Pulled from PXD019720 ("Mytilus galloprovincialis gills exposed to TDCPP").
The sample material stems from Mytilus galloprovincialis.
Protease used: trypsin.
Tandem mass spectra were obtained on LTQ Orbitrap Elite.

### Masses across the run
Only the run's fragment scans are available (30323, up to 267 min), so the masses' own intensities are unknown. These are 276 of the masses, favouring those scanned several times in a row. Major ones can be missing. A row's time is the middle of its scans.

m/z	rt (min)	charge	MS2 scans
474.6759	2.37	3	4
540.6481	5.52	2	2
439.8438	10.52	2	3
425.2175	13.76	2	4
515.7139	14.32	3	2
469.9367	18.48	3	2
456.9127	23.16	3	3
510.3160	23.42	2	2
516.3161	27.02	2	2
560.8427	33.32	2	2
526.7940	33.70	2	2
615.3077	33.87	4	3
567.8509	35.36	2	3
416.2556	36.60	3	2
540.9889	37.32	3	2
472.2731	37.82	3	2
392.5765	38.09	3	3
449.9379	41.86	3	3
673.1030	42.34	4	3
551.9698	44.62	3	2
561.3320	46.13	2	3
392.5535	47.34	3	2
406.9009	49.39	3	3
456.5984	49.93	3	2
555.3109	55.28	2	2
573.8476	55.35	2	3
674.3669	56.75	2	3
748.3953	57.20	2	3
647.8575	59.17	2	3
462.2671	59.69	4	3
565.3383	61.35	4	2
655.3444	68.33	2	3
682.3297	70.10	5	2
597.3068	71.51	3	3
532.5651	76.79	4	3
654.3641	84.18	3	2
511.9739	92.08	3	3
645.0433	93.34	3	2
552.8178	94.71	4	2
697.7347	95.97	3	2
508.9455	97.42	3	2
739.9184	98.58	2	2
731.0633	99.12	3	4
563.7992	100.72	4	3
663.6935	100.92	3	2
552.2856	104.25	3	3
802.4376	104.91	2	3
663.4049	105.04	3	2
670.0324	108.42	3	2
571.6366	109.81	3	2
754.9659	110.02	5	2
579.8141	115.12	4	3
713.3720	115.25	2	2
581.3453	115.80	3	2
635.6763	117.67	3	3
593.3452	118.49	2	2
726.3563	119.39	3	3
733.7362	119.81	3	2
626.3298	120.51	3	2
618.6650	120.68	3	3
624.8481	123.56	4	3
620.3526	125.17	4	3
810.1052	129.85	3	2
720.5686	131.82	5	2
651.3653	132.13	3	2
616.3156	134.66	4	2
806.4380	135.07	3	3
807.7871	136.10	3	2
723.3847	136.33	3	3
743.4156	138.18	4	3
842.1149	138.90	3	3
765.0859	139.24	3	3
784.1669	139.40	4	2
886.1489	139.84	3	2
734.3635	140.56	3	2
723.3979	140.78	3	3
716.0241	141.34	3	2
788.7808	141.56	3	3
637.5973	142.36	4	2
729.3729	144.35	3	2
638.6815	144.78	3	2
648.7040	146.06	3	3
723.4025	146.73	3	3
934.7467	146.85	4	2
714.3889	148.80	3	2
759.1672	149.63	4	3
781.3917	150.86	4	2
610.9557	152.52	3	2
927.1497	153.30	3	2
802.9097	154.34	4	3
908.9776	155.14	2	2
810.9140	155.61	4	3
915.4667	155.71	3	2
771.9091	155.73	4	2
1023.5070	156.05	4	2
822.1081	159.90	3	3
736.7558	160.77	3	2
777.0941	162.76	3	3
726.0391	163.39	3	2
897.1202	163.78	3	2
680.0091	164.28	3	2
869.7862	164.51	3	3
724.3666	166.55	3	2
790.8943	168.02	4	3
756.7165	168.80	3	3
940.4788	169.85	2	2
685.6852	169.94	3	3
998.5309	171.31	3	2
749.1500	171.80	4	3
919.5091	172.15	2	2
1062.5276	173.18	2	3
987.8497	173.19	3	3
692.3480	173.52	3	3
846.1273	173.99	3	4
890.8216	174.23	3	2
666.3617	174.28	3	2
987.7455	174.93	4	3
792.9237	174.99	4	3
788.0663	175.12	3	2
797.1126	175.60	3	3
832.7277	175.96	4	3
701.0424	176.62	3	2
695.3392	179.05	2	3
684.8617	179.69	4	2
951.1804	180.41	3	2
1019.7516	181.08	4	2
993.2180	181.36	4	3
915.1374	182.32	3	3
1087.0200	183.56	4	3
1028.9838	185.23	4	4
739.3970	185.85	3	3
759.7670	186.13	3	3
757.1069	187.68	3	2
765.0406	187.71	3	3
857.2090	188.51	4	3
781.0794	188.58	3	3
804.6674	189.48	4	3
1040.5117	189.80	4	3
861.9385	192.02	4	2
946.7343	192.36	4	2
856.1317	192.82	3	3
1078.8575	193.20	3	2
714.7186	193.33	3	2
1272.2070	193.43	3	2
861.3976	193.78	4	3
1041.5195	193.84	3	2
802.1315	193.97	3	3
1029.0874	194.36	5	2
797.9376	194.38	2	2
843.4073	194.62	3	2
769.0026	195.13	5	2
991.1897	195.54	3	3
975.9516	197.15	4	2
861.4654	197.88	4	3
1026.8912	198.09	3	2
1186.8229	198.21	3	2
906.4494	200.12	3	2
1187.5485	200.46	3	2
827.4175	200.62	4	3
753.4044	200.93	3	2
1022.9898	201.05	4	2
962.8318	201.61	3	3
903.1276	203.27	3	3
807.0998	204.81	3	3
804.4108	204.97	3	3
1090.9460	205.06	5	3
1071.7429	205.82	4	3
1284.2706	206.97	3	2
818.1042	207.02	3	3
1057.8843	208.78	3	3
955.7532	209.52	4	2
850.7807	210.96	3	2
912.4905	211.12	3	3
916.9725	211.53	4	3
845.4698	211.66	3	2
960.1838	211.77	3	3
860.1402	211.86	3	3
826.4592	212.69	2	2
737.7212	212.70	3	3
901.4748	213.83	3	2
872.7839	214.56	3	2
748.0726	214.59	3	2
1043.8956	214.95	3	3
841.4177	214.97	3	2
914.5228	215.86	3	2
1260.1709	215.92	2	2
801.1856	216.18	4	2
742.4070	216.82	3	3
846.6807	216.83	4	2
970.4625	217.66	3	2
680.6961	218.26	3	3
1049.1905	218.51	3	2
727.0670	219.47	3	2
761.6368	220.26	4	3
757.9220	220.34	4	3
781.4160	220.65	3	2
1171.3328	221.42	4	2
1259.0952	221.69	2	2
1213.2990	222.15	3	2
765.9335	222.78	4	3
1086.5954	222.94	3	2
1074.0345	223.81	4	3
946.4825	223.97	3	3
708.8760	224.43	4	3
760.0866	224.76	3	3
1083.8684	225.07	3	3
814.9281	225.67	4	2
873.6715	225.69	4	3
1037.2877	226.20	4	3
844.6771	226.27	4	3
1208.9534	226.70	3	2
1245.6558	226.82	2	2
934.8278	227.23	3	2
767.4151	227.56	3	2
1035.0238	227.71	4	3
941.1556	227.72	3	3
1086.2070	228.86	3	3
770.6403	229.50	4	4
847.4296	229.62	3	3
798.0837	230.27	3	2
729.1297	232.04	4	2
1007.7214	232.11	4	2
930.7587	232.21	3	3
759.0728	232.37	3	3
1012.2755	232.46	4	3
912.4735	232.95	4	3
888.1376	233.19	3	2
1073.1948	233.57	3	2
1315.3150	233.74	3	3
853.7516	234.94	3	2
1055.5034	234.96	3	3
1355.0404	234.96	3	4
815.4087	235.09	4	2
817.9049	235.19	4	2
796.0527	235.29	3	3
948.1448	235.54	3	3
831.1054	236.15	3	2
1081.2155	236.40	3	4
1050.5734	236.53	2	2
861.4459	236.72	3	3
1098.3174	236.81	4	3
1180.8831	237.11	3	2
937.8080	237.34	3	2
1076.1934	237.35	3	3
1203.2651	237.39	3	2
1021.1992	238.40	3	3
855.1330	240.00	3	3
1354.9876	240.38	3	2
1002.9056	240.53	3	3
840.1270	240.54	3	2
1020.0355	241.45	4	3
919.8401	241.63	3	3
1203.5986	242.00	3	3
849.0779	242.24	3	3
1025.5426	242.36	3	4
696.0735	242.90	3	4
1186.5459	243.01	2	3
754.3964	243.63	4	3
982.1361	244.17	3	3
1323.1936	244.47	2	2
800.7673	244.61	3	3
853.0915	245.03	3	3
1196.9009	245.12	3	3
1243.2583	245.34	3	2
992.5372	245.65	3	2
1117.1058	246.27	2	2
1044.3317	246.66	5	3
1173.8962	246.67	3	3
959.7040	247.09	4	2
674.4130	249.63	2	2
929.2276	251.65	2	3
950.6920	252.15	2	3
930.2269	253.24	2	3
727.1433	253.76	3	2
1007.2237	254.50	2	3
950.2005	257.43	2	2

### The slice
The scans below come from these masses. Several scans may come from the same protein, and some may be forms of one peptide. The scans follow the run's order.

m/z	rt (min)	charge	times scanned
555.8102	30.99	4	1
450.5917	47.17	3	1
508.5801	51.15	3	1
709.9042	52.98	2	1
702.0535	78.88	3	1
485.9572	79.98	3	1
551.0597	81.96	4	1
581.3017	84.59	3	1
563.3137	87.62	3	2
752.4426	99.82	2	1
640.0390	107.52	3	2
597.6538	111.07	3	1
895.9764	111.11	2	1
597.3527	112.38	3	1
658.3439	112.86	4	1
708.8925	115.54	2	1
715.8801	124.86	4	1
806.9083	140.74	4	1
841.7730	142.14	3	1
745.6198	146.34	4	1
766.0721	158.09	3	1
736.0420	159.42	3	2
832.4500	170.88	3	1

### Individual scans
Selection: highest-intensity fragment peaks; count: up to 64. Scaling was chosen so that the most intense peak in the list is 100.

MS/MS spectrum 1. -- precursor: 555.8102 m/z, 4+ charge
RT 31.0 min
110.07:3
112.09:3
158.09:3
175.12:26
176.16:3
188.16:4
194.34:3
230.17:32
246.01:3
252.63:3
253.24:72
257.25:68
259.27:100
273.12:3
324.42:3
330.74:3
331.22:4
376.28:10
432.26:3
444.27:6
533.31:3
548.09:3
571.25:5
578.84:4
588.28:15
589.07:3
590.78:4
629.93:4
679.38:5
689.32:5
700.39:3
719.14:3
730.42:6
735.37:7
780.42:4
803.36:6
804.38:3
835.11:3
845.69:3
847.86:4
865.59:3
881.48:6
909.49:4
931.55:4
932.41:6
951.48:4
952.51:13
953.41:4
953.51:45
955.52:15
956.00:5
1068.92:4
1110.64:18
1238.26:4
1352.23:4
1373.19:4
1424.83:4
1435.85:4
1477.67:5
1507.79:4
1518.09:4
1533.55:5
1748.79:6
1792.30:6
Match: [+229.1629]-K[+229.1629]TENK[+229.1629]ENTPSNDR
Reliability: good, 90%
Other possibilities: none
Protein: Uncharacterized protein (MGAL_10B067175, A0A8B6FA43)
Matched peaks: imm(R-17) = 112.09, y1-17 = 158.09, y1 = 175.12, cleaved tag = 230.17, y2-17 = 273.12, y5-17 = 571.25, y5 = 588.28, y6 = 689.32, y7 = 803.36, b4 = 931.55, y8 = 932.41

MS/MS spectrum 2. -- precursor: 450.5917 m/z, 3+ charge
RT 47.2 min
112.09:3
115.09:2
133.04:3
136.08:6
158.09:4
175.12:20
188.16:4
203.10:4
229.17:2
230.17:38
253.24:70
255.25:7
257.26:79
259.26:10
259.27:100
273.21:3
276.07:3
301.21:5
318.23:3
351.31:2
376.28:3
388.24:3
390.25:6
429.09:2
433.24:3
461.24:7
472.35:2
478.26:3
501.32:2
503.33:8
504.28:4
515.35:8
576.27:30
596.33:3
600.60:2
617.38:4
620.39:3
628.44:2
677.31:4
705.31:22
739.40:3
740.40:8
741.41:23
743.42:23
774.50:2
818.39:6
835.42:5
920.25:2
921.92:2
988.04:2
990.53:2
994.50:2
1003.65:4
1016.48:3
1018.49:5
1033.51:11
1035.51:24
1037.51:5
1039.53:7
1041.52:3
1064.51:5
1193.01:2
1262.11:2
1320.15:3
Match: [+229.1629]-AC[+57.0215]DELK[+229.1629]R
Reliability: firm, 98%
Other possibilities: none
Protein: ZMYND11 (MGAL_10B028876, A0A8B6BFZ3)
Matched peaks: imm(R-17) = 112.09, imm(C(cam)) = 133.04, y1-17 = 158.09, y1 = 175.12, cleaved tag = 230.17, a1 = 273.21, b1 = 301.21, a2 = 433.24, b2 = 461.24, y2-17 = 515.35, b3 = 576.27, y3-17 = 628.44, a4 = 677.31, b4 = 705.31, y4 = 774.50, b5 = 818.39

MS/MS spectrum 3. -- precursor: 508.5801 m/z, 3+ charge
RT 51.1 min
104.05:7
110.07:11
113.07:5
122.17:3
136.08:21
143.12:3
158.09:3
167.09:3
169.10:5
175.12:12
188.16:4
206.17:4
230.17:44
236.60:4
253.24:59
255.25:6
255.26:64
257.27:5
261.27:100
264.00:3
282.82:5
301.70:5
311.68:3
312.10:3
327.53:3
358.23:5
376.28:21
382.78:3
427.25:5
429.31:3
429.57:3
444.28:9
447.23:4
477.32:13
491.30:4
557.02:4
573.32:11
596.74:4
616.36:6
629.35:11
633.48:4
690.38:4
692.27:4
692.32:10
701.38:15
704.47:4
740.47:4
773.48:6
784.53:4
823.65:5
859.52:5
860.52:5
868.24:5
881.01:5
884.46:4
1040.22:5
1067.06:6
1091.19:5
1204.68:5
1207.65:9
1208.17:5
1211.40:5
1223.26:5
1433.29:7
Match: [+229.1629]-GASQAGMNMGNTR
Reliability: good, 90%
Other possibilities: none
Protein: Transgelin (MGAL_10B074503, A0A8B6CWL2)
Matched peaks: imm(M) = 104.05, y1-17 = 158.09, y1 = 175.12, cleaved tag = 230.17, b2 = 358.23, b3-18 = 427.25, y4 = 447.23, b4 = 573.32, y6 = 692.32, b6 = 701.38

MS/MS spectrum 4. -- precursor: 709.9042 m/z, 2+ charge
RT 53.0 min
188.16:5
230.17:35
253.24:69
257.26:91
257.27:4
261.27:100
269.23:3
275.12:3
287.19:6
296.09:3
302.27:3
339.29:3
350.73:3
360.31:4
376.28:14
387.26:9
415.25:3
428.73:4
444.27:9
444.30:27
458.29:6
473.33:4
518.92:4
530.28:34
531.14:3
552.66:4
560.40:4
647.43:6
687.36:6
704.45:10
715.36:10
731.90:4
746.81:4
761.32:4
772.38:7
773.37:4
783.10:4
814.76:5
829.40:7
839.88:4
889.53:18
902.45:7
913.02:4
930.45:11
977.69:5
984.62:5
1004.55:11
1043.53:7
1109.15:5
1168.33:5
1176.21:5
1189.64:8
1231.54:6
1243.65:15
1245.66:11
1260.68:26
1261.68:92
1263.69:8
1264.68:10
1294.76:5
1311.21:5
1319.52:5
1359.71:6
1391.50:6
Match: [+229.1629]-GQDGQGGTLK[+229.1629]
Reliability: firm, 99%
Other possibilities: none
Protein: Afadin (MGAL_10B022102, A0A8B6GTV6)
Matched peaks: cleaved tag = 230.17, b1 = 287.19, y1 = 376.28, a2 = 387.26, b2 = 415.25, b3 = 530.28, y4 = 647.43, a5 = 687.36, y5 = 704.45, b5 = 715.36, b6 = 772.38, b7 = 829.40, y7 = 889.53, a8 = 902.45, b8 = 930.45, y8 = 1004.55, b9 = 1043.53

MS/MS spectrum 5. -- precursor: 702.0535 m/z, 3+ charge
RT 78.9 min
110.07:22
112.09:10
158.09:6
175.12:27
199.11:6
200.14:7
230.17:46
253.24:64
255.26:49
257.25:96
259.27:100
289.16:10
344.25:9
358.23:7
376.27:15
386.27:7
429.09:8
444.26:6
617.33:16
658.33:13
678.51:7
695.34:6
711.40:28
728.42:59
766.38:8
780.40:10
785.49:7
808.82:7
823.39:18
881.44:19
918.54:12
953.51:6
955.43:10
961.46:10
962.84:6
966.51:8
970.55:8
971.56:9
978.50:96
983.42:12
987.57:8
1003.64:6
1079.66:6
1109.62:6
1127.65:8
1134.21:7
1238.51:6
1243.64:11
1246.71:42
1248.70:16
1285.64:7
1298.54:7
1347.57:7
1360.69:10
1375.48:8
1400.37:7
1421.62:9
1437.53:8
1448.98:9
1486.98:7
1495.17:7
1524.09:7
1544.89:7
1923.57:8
Match: [+229.1629]-RNLDIERPTYTNLNR
Reliability: firm, 99%
Other possibilities: none
Protein: Tubulin alpha chain (MGAL_10B003789, A0A8B6G8A7)
Matched peaks: imm(R-17) = 112.09, y1-17 = 158.09, y1 = 175.12, cleaved tag = 230.17, y2 = 289.16, b1 = 386.27, y5 = 617.33, b4-17 = 711.40, b4 = 728.42, y6 = 780.40, y7 = 881.44, b6-17 = 953.51, y8-17 = 961.46, b6 = 970.55, y8 = 978.50, b7-17 = 1109.62

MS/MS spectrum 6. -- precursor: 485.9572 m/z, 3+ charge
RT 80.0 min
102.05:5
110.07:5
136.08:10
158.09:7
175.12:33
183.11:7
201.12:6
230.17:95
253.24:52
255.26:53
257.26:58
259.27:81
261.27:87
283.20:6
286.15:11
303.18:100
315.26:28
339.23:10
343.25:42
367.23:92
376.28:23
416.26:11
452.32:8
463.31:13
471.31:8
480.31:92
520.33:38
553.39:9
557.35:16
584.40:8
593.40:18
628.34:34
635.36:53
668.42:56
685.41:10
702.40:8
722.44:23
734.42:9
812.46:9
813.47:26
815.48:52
Match: [+229.1629]-HLIEVDGSK[+229.1629]
Reliability: firm, 99%
Other possibilities: none
Protein: Sperm-associated antigen 1 (MGAL_10B075671, A0A8B6DFC3)
Matched peaks: imm(E) = 102.05, imm(H) = 110.07, cleaved tag = 230.17, a1 = 339.23, b1 = 367.23, y1 = 376.28, a2 = 452.32, y2 = 463.31, b2 = 480.31, y3 = 520.33, b3 = 593.40, y4 = 635.36, b4 = 722.44, y5 = 734.42

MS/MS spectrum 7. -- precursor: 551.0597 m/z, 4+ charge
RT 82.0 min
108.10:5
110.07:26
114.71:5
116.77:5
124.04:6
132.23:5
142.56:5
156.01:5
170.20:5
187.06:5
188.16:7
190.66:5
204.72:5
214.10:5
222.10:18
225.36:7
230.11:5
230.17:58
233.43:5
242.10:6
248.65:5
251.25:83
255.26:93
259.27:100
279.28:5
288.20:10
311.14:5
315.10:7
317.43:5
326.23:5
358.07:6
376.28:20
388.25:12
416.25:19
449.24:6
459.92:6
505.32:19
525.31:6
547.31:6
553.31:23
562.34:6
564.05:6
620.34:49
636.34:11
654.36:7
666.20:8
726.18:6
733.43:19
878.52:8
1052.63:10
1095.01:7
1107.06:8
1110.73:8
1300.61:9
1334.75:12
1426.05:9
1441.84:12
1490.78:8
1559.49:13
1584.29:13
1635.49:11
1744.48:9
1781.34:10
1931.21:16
Match: [+229.1629]-WHTQAEK[+229.1629]EIDEK[+229.1629]
Reliability: firm, 99%
Other possibilities: none
Protein: Uncharacterized protein (MGAL_10B029697, A0A8B6GZK4)
Matched peaks: imm(H) = 110.07, cleaved tag = 230.17, y1 = 376.28, a1 = 388.25, b1 = 416.25, y2 = 505.32, a2 = 525.31, b2 = 553.31, y3 = 620.34, b3-18 = 636.34, b3 = 654.36, y4 = 733.43

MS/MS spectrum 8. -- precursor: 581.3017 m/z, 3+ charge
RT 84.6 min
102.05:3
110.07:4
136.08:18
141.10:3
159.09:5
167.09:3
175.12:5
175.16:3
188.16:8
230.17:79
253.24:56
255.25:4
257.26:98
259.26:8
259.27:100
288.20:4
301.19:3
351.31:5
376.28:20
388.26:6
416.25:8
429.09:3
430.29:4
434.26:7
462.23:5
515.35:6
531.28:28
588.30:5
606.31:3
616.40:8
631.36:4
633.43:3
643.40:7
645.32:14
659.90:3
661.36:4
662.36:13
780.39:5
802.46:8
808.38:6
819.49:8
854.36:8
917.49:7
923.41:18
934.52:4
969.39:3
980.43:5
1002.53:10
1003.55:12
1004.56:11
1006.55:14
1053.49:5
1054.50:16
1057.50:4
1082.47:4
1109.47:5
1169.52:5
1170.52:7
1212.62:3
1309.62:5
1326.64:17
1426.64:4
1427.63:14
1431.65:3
Match: [+229.1629]-WN[+0.9840]GGYDGETRK[+229.1629]
Reliability: firm, 99%
Other possibilities: none
Protein: Uncharacterized protein (MGAL_10B064534, A0A8B6EUQ5)
Matched peaks: imm(E) = 102.05, imm(Y) = 136.08, imm(W) = 159.09, cleaved tag = 230.17, y1 = 376.28, a1 = 388.26, b1 = 416.25, y2-17 = 515.35, b2 = 531.28, b3 = 588.30, y9^2 = 606.31, y3-17 = 616.40, y3 = 633.43, b4 = 645.32, a5 = 780.39, y5-17 = 802.46, b5 = 808.38, y5 = 819.49, y6-17 = 917.49, b6 = 923.41, y6 = 934.52, b7 = 980.43, b8 = 1109.47, y10-17 = 1309.62, y10 = 1326.64

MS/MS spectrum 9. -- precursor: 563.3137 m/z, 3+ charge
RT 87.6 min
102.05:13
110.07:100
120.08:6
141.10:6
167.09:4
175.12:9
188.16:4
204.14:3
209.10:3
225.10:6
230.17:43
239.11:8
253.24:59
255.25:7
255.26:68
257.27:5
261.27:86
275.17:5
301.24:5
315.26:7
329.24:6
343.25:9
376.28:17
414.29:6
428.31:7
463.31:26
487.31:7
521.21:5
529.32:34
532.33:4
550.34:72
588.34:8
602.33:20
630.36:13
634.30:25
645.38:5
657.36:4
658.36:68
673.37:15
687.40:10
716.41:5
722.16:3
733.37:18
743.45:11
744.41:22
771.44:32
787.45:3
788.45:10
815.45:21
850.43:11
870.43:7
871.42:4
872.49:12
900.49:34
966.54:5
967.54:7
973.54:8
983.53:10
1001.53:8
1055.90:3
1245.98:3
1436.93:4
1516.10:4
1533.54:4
Match: [+229.1629]-LADELETHSSK[+229.1629]
Reliability: firm, 99%
Other possibilities: none
Protein: Prolyl 4-hydroxylase (MGAL_10B047897, A0A8B6BN60)
Matched peaks: imm(E) = 102.05, imm(H) = 110.07, int HS = 225.10, cleaved tag = 230.17, int TH = 239.11, a1 = 315.26, b1 = 343.25, y1 = 376.28, b2 = 414.29, y2 = 463.31, b3 = 529.32, y3-18 = 532.33, y3 = 550.34, a4 = 630.36, b4 = 658.36, y4 = 687.40, a5 = 743.45, b5 = 771.44, y5 = 788.45, a6 = 872.49, b6 = 900.49, a7 = 973.54, b7-18 = 983.53, b7 = 1001.53

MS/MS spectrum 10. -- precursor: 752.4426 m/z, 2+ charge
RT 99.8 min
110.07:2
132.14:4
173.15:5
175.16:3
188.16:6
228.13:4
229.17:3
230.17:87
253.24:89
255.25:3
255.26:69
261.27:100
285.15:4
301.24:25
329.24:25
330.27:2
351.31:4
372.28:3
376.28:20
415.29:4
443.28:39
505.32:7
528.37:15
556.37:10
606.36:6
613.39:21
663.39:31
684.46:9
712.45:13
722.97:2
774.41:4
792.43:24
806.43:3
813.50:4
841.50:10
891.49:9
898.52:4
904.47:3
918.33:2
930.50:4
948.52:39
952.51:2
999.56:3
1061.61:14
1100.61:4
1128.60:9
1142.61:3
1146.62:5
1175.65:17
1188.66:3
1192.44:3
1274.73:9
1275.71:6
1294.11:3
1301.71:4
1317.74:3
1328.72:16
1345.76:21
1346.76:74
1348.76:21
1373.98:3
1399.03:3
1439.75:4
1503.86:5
Match: [+229.1629]-VNIGVEGTEK[+229.1629]
Reliability: firm, 99%
Other possibilities: none
Protein: Chitin-binding type-4 domain-containing protein (MGAL_10B028315, A0A8B6DL47)
Matched peaks: cleaved tag = 230.17, int NIG = 285.15, a1 = 301.24, b1 = 329.24, y1 = 376.28, a2 = 415.29, b2 = 443.28, y2 = 505.32, a3 = 528.37, b3 = 556.37, y3 = 606.36, b4 = 613.39, y4 = 663.39, a5 = 684.46, b5 = 712.45, y5-18 = 774.41, y5 = 792.43, a6 = 813.50, b6 = 841.50, y6 = 891.49, b7 = 898.52, y7-18 = 930.50, y7 = 948.52, b8 = 999.56, y8 = 1061.61, a9 = 1100.61, b9 = 1128.60, y9 = 1175.65

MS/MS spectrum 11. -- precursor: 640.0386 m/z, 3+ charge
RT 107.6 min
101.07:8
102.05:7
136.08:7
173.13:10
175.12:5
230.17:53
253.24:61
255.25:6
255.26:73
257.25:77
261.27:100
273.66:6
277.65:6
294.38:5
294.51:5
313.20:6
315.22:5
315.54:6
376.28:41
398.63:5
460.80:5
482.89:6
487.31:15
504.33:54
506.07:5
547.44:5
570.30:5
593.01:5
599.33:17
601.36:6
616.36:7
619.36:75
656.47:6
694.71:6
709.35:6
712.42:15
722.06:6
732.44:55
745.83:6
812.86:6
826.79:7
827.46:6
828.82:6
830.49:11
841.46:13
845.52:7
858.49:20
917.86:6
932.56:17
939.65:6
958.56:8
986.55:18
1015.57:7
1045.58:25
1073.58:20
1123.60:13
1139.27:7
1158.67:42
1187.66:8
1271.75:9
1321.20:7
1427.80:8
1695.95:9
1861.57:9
Match: [+229.1629]-RTELEQSLLDQK[+229.1629]
Reliability: firm, 99%
Other possibilities: none
Protein: PH domain-containing protein (MGAL_10B043892, A0A8B6EVN7)
Matched peaks: imm(Q) = 101.07, imm(E) = 102.05, cleaved tag = 230.17, y1 = 376.28, y2 = 504.33, b3-17 = 599.33, b3 = 616.36, y3 = 619.36, b4-17 = 712.42, y4 = 732.44, a5 = 830.49, b5-17 = 841.46, y5 = 845.52, b5 = 858.49, y6 = 932.56, a6 = 958.56, b6 = 986.55, a7 = 1045.58, b7 = 1073.58

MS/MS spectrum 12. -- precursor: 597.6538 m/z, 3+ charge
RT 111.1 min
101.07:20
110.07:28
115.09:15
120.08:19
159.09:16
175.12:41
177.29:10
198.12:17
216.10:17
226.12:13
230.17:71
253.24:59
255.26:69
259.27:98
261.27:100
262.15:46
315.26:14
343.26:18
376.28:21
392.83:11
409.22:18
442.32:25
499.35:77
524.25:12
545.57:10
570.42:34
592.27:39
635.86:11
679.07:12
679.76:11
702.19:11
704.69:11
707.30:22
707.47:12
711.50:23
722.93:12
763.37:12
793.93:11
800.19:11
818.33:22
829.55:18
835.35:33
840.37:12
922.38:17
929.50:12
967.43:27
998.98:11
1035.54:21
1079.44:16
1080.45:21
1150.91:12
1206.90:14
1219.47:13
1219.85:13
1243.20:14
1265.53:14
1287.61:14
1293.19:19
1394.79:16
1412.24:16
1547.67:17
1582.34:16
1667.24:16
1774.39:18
Match: [+229.1629]-LVGVIGTSQDSQDSR
Reliability: firm, 99%
Other possibilities: none
Protein: Syntaxin-7 (MGAL_10B058403, A0A8B6EA65)
Matched peaks: imm(Q) = 101.07, y1 = 175.12, cleaved tag = 230.17, y2 = 262.15, a1 = 315.26, b1 = 343.26, b2 = 442.32, b3 = 499.35, y5 = 592.27, y6 = 707.30, b5 = 711.50, y7-17 = 818.33, y7 = 835.35, y8 = 922.38, y10 = 1080.45

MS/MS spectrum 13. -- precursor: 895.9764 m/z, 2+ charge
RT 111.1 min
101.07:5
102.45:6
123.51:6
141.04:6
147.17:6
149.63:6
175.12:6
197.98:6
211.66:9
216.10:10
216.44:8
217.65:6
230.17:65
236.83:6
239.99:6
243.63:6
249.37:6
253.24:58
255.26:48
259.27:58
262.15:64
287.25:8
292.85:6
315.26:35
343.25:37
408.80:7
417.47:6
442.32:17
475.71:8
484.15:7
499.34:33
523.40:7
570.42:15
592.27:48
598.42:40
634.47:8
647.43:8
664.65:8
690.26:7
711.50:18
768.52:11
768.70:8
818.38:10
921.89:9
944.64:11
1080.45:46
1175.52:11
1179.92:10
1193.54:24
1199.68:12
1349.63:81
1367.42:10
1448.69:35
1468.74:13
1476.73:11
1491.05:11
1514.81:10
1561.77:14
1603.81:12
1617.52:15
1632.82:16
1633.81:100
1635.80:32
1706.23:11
The same neutral mass as scan 12, in a different charge state and at about the same time. Recurring here: scan 12's b1, b2, b3, b5, y1, y2, y5 and y10.
Match: [+229.1629]-LVGVIGTSQDSQDSR
Reliability: firm, 99%
Other possibilities: none
Protein: Syntaxin-7 (MGAL_10B058403, A0A8B6EA65)
Matched peaks: imm(Q) = 101.07, y1 = 175.12, int SQ = 216.10, cleaved tag = 230.17, y2 = 262.15, a1 = 315.26, b1 = 343.25, b2 = 442.32, b3 = 499.34, a4 = 570.42, y5 = 592.27, b4 = 598.42, b5 = 711.50, b6 = 768.52, y10 = 1080.45, y11-18 = 1175.52, y11 = 1193.54, b10 = 1199.68, y13 = 1349.63, y14 = 1448.69

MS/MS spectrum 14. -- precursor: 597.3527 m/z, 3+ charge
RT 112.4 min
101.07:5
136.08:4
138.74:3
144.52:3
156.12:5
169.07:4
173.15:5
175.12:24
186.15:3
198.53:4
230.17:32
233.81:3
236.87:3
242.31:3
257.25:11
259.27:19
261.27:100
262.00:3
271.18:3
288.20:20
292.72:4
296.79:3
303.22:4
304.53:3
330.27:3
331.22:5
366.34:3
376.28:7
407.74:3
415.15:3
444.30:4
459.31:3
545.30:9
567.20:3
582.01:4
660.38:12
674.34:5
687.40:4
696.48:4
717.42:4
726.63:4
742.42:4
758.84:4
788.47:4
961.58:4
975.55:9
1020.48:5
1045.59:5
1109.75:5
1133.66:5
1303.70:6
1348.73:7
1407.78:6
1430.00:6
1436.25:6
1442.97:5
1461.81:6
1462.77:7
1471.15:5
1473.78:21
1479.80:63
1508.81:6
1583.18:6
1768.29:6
Match: [+229.1629]-TITDK[+229.1629]VEQEIR
Reliability: firm, 98%
Other possibilities: none
Protein: Uncharacterized protein (MGAL_10B012568, A0A8B6HRH3)
Matched peaks: imm(Q) = 101.07, y1 = 175.12, cleaved tag = 230.17, y2-17 = 271.18, y2 = 288.20, a1 = 303.22, b1 = 331.22, b2 = 444.30, y4 = 545.30, b4 = 660.38, y5 = 674.34, b8^2 = 687.40

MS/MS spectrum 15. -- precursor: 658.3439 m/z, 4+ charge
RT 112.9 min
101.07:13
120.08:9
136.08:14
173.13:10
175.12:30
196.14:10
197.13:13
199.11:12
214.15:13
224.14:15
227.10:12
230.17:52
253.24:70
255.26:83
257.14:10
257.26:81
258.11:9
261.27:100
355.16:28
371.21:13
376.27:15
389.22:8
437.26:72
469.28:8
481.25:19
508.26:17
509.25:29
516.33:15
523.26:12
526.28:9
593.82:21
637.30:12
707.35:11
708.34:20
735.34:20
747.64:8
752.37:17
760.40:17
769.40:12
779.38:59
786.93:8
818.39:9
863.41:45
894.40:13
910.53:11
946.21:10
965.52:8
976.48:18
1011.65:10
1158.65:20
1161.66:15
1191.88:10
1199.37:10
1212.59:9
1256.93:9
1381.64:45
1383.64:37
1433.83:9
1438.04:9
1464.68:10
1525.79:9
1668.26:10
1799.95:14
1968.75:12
Match: QLFHPEQLVTGK[+229.1629]EDAANNYAR
Reliability: good, 90%
Other possibilities: none
Protein: a variant or close relative of Tubulin alpha chain (MGAL_10B003789, A0A8B6G8A7)
Matched peaks: a1 = 101.07, imm(F) = 120.08, imm(Y) = 136.08, y1 = 175.12, a2 = 214.15, b2-18 = 224.14, cleaved tag = 230.17, int DAA = 258.11, int PEQ = 355.16, b3-18 = 371.21, b3 = 389.22, b4-18 = 508.26, b4-17 = 509.25, int TGK[+229.1629] = 516.33, y4 = 523.26, b4 = 526.28, y5 = 637.30, y6 = 708.34, b6-17 = 735.34, b6 = 752.37, y7 = 779.38, b7-17 = 863.41, y8 = 894.40, b8-17 = 976.48

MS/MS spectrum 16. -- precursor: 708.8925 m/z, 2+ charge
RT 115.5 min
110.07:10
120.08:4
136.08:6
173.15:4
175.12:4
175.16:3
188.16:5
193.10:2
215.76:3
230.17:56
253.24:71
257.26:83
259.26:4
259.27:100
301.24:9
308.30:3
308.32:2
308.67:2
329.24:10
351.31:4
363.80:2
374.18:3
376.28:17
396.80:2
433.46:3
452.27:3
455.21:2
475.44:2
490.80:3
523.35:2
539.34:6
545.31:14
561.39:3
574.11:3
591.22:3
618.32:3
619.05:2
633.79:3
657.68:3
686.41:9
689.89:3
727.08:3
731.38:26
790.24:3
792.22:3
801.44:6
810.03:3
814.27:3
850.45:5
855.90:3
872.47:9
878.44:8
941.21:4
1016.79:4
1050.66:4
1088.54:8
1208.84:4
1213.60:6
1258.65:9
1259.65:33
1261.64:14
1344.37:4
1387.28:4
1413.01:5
Match: [+229.1629]-VTDADFYK[+229.1629]
Reliability: firm, 99%
Other possibilities: none
Protein: Uncharacterized protein (MGAL_10B079528, A0A8B6CZ09)
Matched peaks: imm(F) = 120.08, imm(Y) = 136.08, cleaved tag = 230.17, a1 = 301.24, b1 = 329.24, y1 = 376.28, y2 = 539.34, b3 = 545.31, y3 = 686.41, b5 = 731.38, y4 = 801.44, a6 = 850.45, y5 = 872.47, b6 = 878.44, y7 = 1088.54

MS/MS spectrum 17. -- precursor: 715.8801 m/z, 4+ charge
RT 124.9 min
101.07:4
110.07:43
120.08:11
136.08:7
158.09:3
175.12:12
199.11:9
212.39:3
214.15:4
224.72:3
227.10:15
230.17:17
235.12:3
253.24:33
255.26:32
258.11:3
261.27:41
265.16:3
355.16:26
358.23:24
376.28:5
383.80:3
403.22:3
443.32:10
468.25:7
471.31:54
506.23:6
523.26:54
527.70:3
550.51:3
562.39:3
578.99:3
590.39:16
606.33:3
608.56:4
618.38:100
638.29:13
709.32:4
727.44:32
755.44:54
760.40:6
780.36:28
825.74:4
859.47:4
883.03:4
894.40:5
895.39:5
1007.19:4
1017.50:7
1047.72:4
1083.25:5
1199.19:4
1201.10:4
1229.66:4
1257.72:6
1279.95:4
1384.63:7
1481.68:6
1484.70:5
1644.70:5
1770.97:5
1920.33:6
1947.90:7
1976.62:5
Match: [+229.1629]-QLFHPEQLVTGK[+229.1629]EDAAN[+0.9840]NYAR
Reliability: firm, 99%
Other possibilities: none
Protein: a variant or close relative of Tubulin alpha chain (MGAL_10B003789, A0A8B6G8A7)
Matched peaks: imm(Q) = 101.07, imm(H) = 110.07, imm(F) = 120.08, imm(Y) = 136.08, y1-17 = 158.09, y1 = 175.12, int PE-28 = 199.11, int PE = 227.10, cleaved tag = 230.17, int HP = 235.12, int EQ = 258.11, int PEQ = 355.16, b1 = 358.23, a2 = 443.32, int PEQL = 468.25, b2 = 471.31, y4-17 = 506.23, y4 = 523.26, a3 = 590.39, b3 = 618.38, y5 = 638.29, y6 = 709.32, a4 = 727.44, b4 = 755.44, y7 = 780.36, y8 = 895.39

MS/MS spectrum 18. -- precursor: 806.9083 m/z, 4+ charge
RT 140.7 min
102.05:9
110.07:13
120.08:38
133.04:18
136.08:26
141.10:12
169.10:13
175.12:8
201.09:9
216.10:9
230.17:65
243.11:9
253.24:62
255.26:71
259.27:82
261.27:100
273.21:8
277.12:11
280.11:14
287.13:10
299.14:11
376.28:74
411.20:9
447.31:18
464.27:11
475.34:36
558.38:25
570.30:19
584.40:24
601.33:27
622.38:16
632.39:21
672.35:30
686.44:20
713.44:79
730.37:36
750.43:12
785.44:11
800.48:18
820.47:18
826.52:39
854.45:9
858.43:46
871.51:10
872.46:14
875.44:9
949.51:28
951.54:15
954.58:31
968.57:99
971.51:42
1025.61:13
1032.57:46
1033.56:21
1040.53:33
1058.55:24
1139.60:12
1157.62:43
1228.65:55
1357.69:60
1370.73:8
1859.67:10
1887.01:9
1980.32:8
Match: [+229.1629]-AYHEQLSVAEITNAC[+57.0215]FEPANQM[+15.9949]VK[+229.1629]
Reliability: firm, 99%
Other possibilities: none
Protein: Tubulin alpha chain (MGAL_10B003789, A0A8B6G8A7)
Matched peaks: imm(E) = 102.05, imm(H) = 110.07, imm(F) = 120.08, imm(C(cam)) = 133.04, imm(Y) = 136.08, cleaved tag = 230.17, a1 = 273.21, int TNA = 287.13, y1 = 376.28, int PANQ = 411.20, b2 = 464.27, y2 = 475.34, y3-64 = 558.38, b8-18^2 = 570.30, b3 = 601.33, y3 = 622.38, y4-64 = 686.44, b4 = 730.37, y4 = 750.43, y5-64 = 800.48, b5 = 858.43, y7-64 = 968.57, b6 = 971.51, y7 = 1032.57, b7-18 = 1040.53, b7 = 1058.55, b8-18 = 1139.60, b8 = 1157.62, b9 = 1228.65, b10 = 1357.69

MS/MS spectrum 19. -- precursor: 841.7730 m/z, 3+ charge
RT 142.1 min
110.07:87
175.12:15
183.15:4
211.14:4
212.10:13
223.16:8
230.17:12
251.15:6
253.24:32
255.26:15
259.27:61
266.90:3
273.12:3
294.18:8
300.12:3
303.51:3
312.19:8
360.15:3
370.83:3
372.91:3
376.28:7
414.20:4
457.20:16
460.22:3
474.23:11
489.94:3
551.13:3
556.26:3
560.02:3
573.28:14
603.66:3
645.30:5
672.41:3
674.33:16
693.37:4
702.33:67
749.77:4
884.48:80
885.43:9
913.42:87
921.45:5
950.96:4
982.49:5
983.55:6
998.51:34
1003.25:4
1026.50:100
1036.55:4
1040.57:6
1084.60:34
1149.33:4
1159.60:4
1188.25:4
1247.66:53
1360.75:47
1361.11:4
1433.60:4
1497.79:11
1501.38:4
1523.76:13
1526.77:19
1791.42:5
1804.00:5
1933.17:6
Match: [+229.1629]-DNNEPNLHLYTVPITVPSDR
Reliability: firm, 99%
Other possibilities: none
Protein: Chitin-binding type-4 domain-containing protein (MGAL_10B028315, A0A8B6DL47)
Matched peaks: imm(H) = 110.07, y1 = 175.12, int PI-28 = 183.15, int PI = 211.14, int PN = 212.10, int LH-28 = 223.16, cleaved tag = 230.17, int LH = 251.15, y2-17 = 273.12, int PIT-18 = 294.18, int PSD = 300.12, int PIT = 312.19, y3-17 = 360.15, y4-17 = 457.20, y4 = 474.23, b3-17 = 556.26, b3 = 573.28, a4 = 674.33, b4 = 702.33, y8 = 884.48, a6 = 885.43, b6 = 913.42, y9 = 983.55, a7 = 998.51, b7 = 1026.50, y10 = 1084.60, y11 = 1247.66, y12 = 1360.75, y13 = 1497.79

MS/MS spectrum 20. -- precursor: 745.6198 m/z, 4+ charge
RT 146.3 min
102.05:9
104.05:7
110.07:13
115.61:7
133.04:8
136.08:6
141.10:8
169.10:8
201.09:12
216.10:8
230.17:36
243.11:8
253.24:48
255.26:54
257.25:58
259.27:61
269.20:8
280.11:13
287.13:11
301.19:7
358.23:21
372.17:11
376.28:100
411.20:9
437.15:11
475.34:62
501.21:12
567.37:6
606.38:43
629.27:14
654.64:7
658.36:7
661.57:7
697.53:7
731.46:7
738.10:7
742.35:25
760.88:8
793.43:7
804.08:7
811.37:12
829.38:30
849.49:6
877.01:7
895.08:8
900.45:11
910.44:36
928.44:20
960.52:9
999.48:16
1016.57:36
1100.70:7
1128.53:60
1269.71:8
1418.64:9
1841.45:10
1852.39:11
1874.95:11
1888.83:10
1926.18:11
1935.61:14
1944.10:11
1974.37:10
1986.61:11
Match: AYHEQLSVAEITNAC[+57.0215]FEPANQMVK[+229.1629]
Reliability: firm, 99%
Other possibilities: none
Protein: Tubulin alpha chain (MGAL_10B003789, A0A8B6G8A7)
Matched peaks: imm(E) = 102.05, imm(M) = 104.05, imm(H) = 110.07, imm(C(cam)) = 133.04, imm(Y) = 136.08, int PA-28 = 141.10, int PA = 169.10, int AE = 201.09, int TN = 216.10, cleaved tag = 230.17, int NQ = 243.11, int TNA = 287.13, b3 = 372.17, y1 = 376.28, int PANQ = 411.20, int C[+57.0215]FE = 437.15, y2 = 475.34, b4 = 501.21, y3 = 606.38, b5 = 629.27, b6 = 742.35, b7-18 = 811.37, b7 = 829.38, a8 = 900.45, b8-18 = 910.44, b8 = 928.44, b9 = 999.48, y7 = 1016.57, b10 = 1128.53

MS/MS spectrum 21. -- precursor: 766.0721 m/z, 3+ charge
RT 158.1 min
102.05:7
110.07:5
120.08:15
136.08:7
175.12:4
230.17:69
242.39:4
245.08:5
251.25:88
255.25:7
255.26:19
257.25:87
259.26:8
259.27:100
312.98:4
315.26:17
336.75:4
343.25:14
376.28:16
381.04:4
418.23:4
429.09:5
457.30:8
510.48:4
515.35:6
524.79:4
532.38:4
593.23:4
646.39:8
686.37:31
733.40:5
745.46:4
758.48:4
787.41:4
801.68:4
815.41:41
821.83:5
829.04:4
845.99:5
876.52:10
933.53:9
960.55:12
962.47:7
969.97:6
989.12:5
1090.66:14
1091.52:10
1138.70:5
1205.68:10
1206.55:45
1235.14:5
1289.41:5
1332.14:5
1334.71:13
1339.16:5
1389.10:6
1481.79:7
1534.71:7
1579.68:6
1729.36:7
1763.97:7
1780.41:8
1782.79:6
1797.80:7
Match: [+229.1629]-INNDEFEDLTNVMRK[+229.1629]
Reliability: firm, 99%
Other possibilities: none
Protein: Putative C1q domain containing protein MgC1q8 (MgC1q8, F0V445)
Matched peaks: imm(E) = 102.05, imm(F) = 120.08, cleaved tag = 230.17, a1 = 315.26, b1 = 343.25, y1 = 376.28, b2 = 457.30, y2-17 = 515.35, y2 = 532.38, y3-17 = 646.39, b4 = 686.37, y4-17 = 745.46, a5 = 787.41, b5 = 815.41, y5 = 876.52, y6-17 = 960.55, b6 = 962.47, y7 = 1090.66, b7 = 1091.52, y8 = 1205.68, b8 = 1206.55, y9 = 1334.71, y10 = 1481.79, b11 = 1534.71

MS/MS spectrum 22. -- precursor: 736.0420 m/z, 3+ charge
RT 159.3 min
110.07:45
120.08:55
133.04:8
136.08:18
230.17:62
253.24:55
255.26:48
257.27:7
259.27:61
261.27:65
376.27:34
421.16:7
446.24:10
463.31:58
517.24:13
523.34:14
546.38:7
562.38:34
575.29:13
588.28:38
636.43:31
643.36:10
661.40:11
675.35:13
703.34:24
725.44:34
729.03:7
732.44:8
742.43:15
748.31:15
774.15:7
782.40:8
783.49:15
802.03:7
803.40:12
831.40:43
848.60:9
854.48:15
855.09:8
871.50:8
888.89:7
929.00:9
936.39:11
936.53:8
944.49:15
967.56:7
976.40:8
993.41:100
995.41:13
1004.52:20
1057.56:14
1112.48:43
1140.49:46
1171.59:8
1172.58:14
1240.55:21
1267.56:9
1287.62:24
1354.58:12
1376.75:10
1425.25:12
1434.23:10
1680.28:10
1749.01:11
Match: [+229.1629]-GDDAC[+57.0215]STGFVIEYVSK[+229.1629]
Reliability: firm, 99%
Other possibilities: none
Protein: Putative C1q domain containing protein MgC1q44 (MgC1q44, F0V481)
Matched peaks: imm(F) = 120.08, imm(C(cam)) = 133.04, imm(Y) = 136.08, cleaved tag = 230.17, y1 = 376.27, y2 = 463.31, b3 = 517.24, y3 = 562.38, b4 = 588.28, y4 = 725.44, b5 = 748.31, y5 = 854.48, b7 = 936.39, y6 = 967.56, b8 = 993.41, a9 = 1112.48, b9 = 1140.49

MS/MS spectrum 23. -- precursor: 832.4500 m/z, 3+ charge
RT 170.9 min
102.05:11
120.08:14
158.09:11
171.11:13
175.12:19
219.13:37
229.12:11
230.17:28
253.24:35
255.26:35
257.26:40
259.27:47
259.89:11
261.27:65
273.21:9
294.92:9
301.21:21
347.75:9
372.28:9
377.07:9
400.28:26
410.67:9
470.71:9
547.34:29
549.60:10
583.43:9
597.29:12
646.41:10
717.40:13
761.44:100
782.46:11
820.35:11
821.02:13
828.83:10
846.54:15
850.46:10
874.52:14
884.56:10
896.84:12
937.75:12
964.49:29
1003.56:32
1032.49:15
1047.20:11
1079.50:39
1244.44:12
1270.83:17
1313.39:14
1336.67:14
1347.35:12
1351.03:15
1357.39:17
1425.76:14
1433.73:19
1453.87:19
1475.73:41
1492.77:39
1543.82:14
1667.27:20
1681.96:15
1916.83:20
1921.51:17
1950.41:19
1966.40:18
Match: [+229.1629]-AVFVDLEPTVVDEVRTGTYR
Reliability: good, 90%
Other possibilities: none
Protein: Tubulin alpha chain (MGAL_10B003789, A0A8B6G8A7)
Matched peaks: imm(E) = 102.05, imm(F) = 120.08, y1-17 = 158.09, y1 = 175.12, cleaved tag = 230.17, a1 = 273.21, b1 = 301.21, a2 = 372.28, b2 = 400.28, b3 = 547.34, y5 = 597.29, b4 = 646.41, b5 = 761.44, b6 = 874.52, y8-17 = 964.49, b7 = 1003.56, y9-17 = 1079.50, y13 = 1492.77

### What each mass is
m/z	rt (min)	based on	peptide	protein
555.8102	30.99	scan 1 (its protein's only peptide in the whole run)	[+229.1629]-K[+229.1629]TENK[+229.1629]ENTPSNDR	Uncharacterized protein (A0A8B6FA43) (rests on one peptide)
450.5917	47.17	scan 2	[+229.1629]-AC[+57.0215]DELK[+229.1629]R	ZMYND11 (A0A8B6BFZ3)
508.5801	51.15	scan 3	[+229.1629]-GASQAGMNMGNTR	Transgelin (A0A8B6CWL2)
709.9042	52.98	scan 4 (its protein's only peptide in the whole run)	[+229.1629]-GQDGQGGTLK[+229.1629]	Afadin (A0A8B6GTV6) (rests on one peptide)
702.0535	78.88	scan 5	[+229.1629]-RNLDIERPTYTNLNR	Tubulin alpha chain (A0A8B6G8A7)
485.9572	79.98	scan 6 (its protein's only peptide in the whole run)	[+229.1629]-HLIEVDGSK[+229.1629]	Sperm-associated antigen 1 (A0A8B6DFC3) (rests on one peptide)
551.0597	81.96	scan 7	[+229.1629]-WHTQAEK[+229.1629]EIDEK[+229.1629]	Uncharacterized protein (A0A8B6GZK4)
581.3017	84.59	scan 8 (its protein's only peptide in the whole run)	[+229.1629]-WN[+0.9840]GGYDGETRK[+229.1629]	Uncharacterized protein (A0A8B6EUQ5) (rests on one peptide)
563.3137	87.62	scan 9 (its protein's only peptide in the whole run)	[+229.1629]-LADELETHSSK[+229.1629]	Prolyl 4-hydroxylase (A0A8B6BN60) (rests on one peptide)
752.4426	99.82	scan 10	[+229.1629]-VNIGVEGTEK[+229.1629]	Chitin-binding type-4 domain-containing protein (A0A8B6DL47)
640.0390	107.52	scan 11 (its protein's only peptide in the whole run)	[+229.1629]-RTELEQSLLDQK[+229.1629]	PH domain-containing protein (A0A8B6EVN7) (rests on one peptide)
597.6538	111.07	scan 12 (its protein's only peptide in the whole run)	[+229.1629]-LVGVIGTSQDSQDSR	Syntaxin-7 (A0A8B6EA65) (rests on one peptide)
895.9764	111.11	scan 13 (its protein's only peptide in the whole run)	[+229.1629]-LVGVIGTSQDSQDSR	Syntaxin-7 (A0A8B6EA65) (rests on one peptide)
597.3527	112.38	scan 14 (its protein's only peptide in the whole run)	[+229.1629]-TITDK[+229.1629]VEQEIR	Uncharacterized protein (A0A8B6HRH3) (rests on one peptide)
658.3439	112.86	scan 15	QLFHPEQLVTGK[+229.1629]EDAANNYAR	a variant or close relative of Tubulin alpha chain (A0A8B6G8A7)
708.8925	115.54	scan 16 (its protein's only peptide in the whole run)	[+229.1629]-VTDADFYK[+229.1629]	Uncharacterized protein (A0A8B6CZ09) (rests on one peptide)
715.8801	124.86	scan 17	[+229.1629]-QLFHPEQLVTGK[+229.1629]EDAAN[+0.9840]NYAR	a variant or close relative of Tubulin alpha chain (A0A8B6G8A7)
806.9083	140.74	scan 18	[+229.1629]-AYHEQLSVAEITNAC[+57.0215]FEPANQM[+15.9949]VK[+229.1629]	Tubulin alpha chain (A0A8B6G8A7)
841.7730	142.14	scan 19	[+229.1629]-DNNEPNLHLYTVPITVPSDR	Chitin-binding type-4 domain-containing protein (A0A8B6DL47)
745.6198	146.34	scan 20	AYHEQLSVAEITNAC[+57.0215]FEPANQMVK[+229.1629]	Tubulin alpha chain (A0A8B6G8A7)
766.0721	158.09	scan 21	[+229.1629]-INNDEFEDLTNVMRK[+229.1629]	MgC1q8
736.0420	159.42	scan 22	[+229.1629]-GDDAC[+57.0215]STGFVIEYVSK[+229.1629]	MgC1q44
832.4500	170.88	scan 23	[+229.1629]-AVFVDLEPTVVDEVRTGTYR	Tubulin alpha chain (A0A8B6G8A7)

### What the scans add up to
- Scans 5, 15, 17, 18, 20 and 23: 4 peptides of Tubulin alpha chain (MGAL_10B003789, A0A8B6G8A7) or of its close relatives.
- Scans 10 and 19: 2 peptides of Chitin-binding type-4 domain-containing protein (MGAL_10B028315, A0A8B6DL47). These scans cover residues 105-114 and 123-142 of its 176 residues.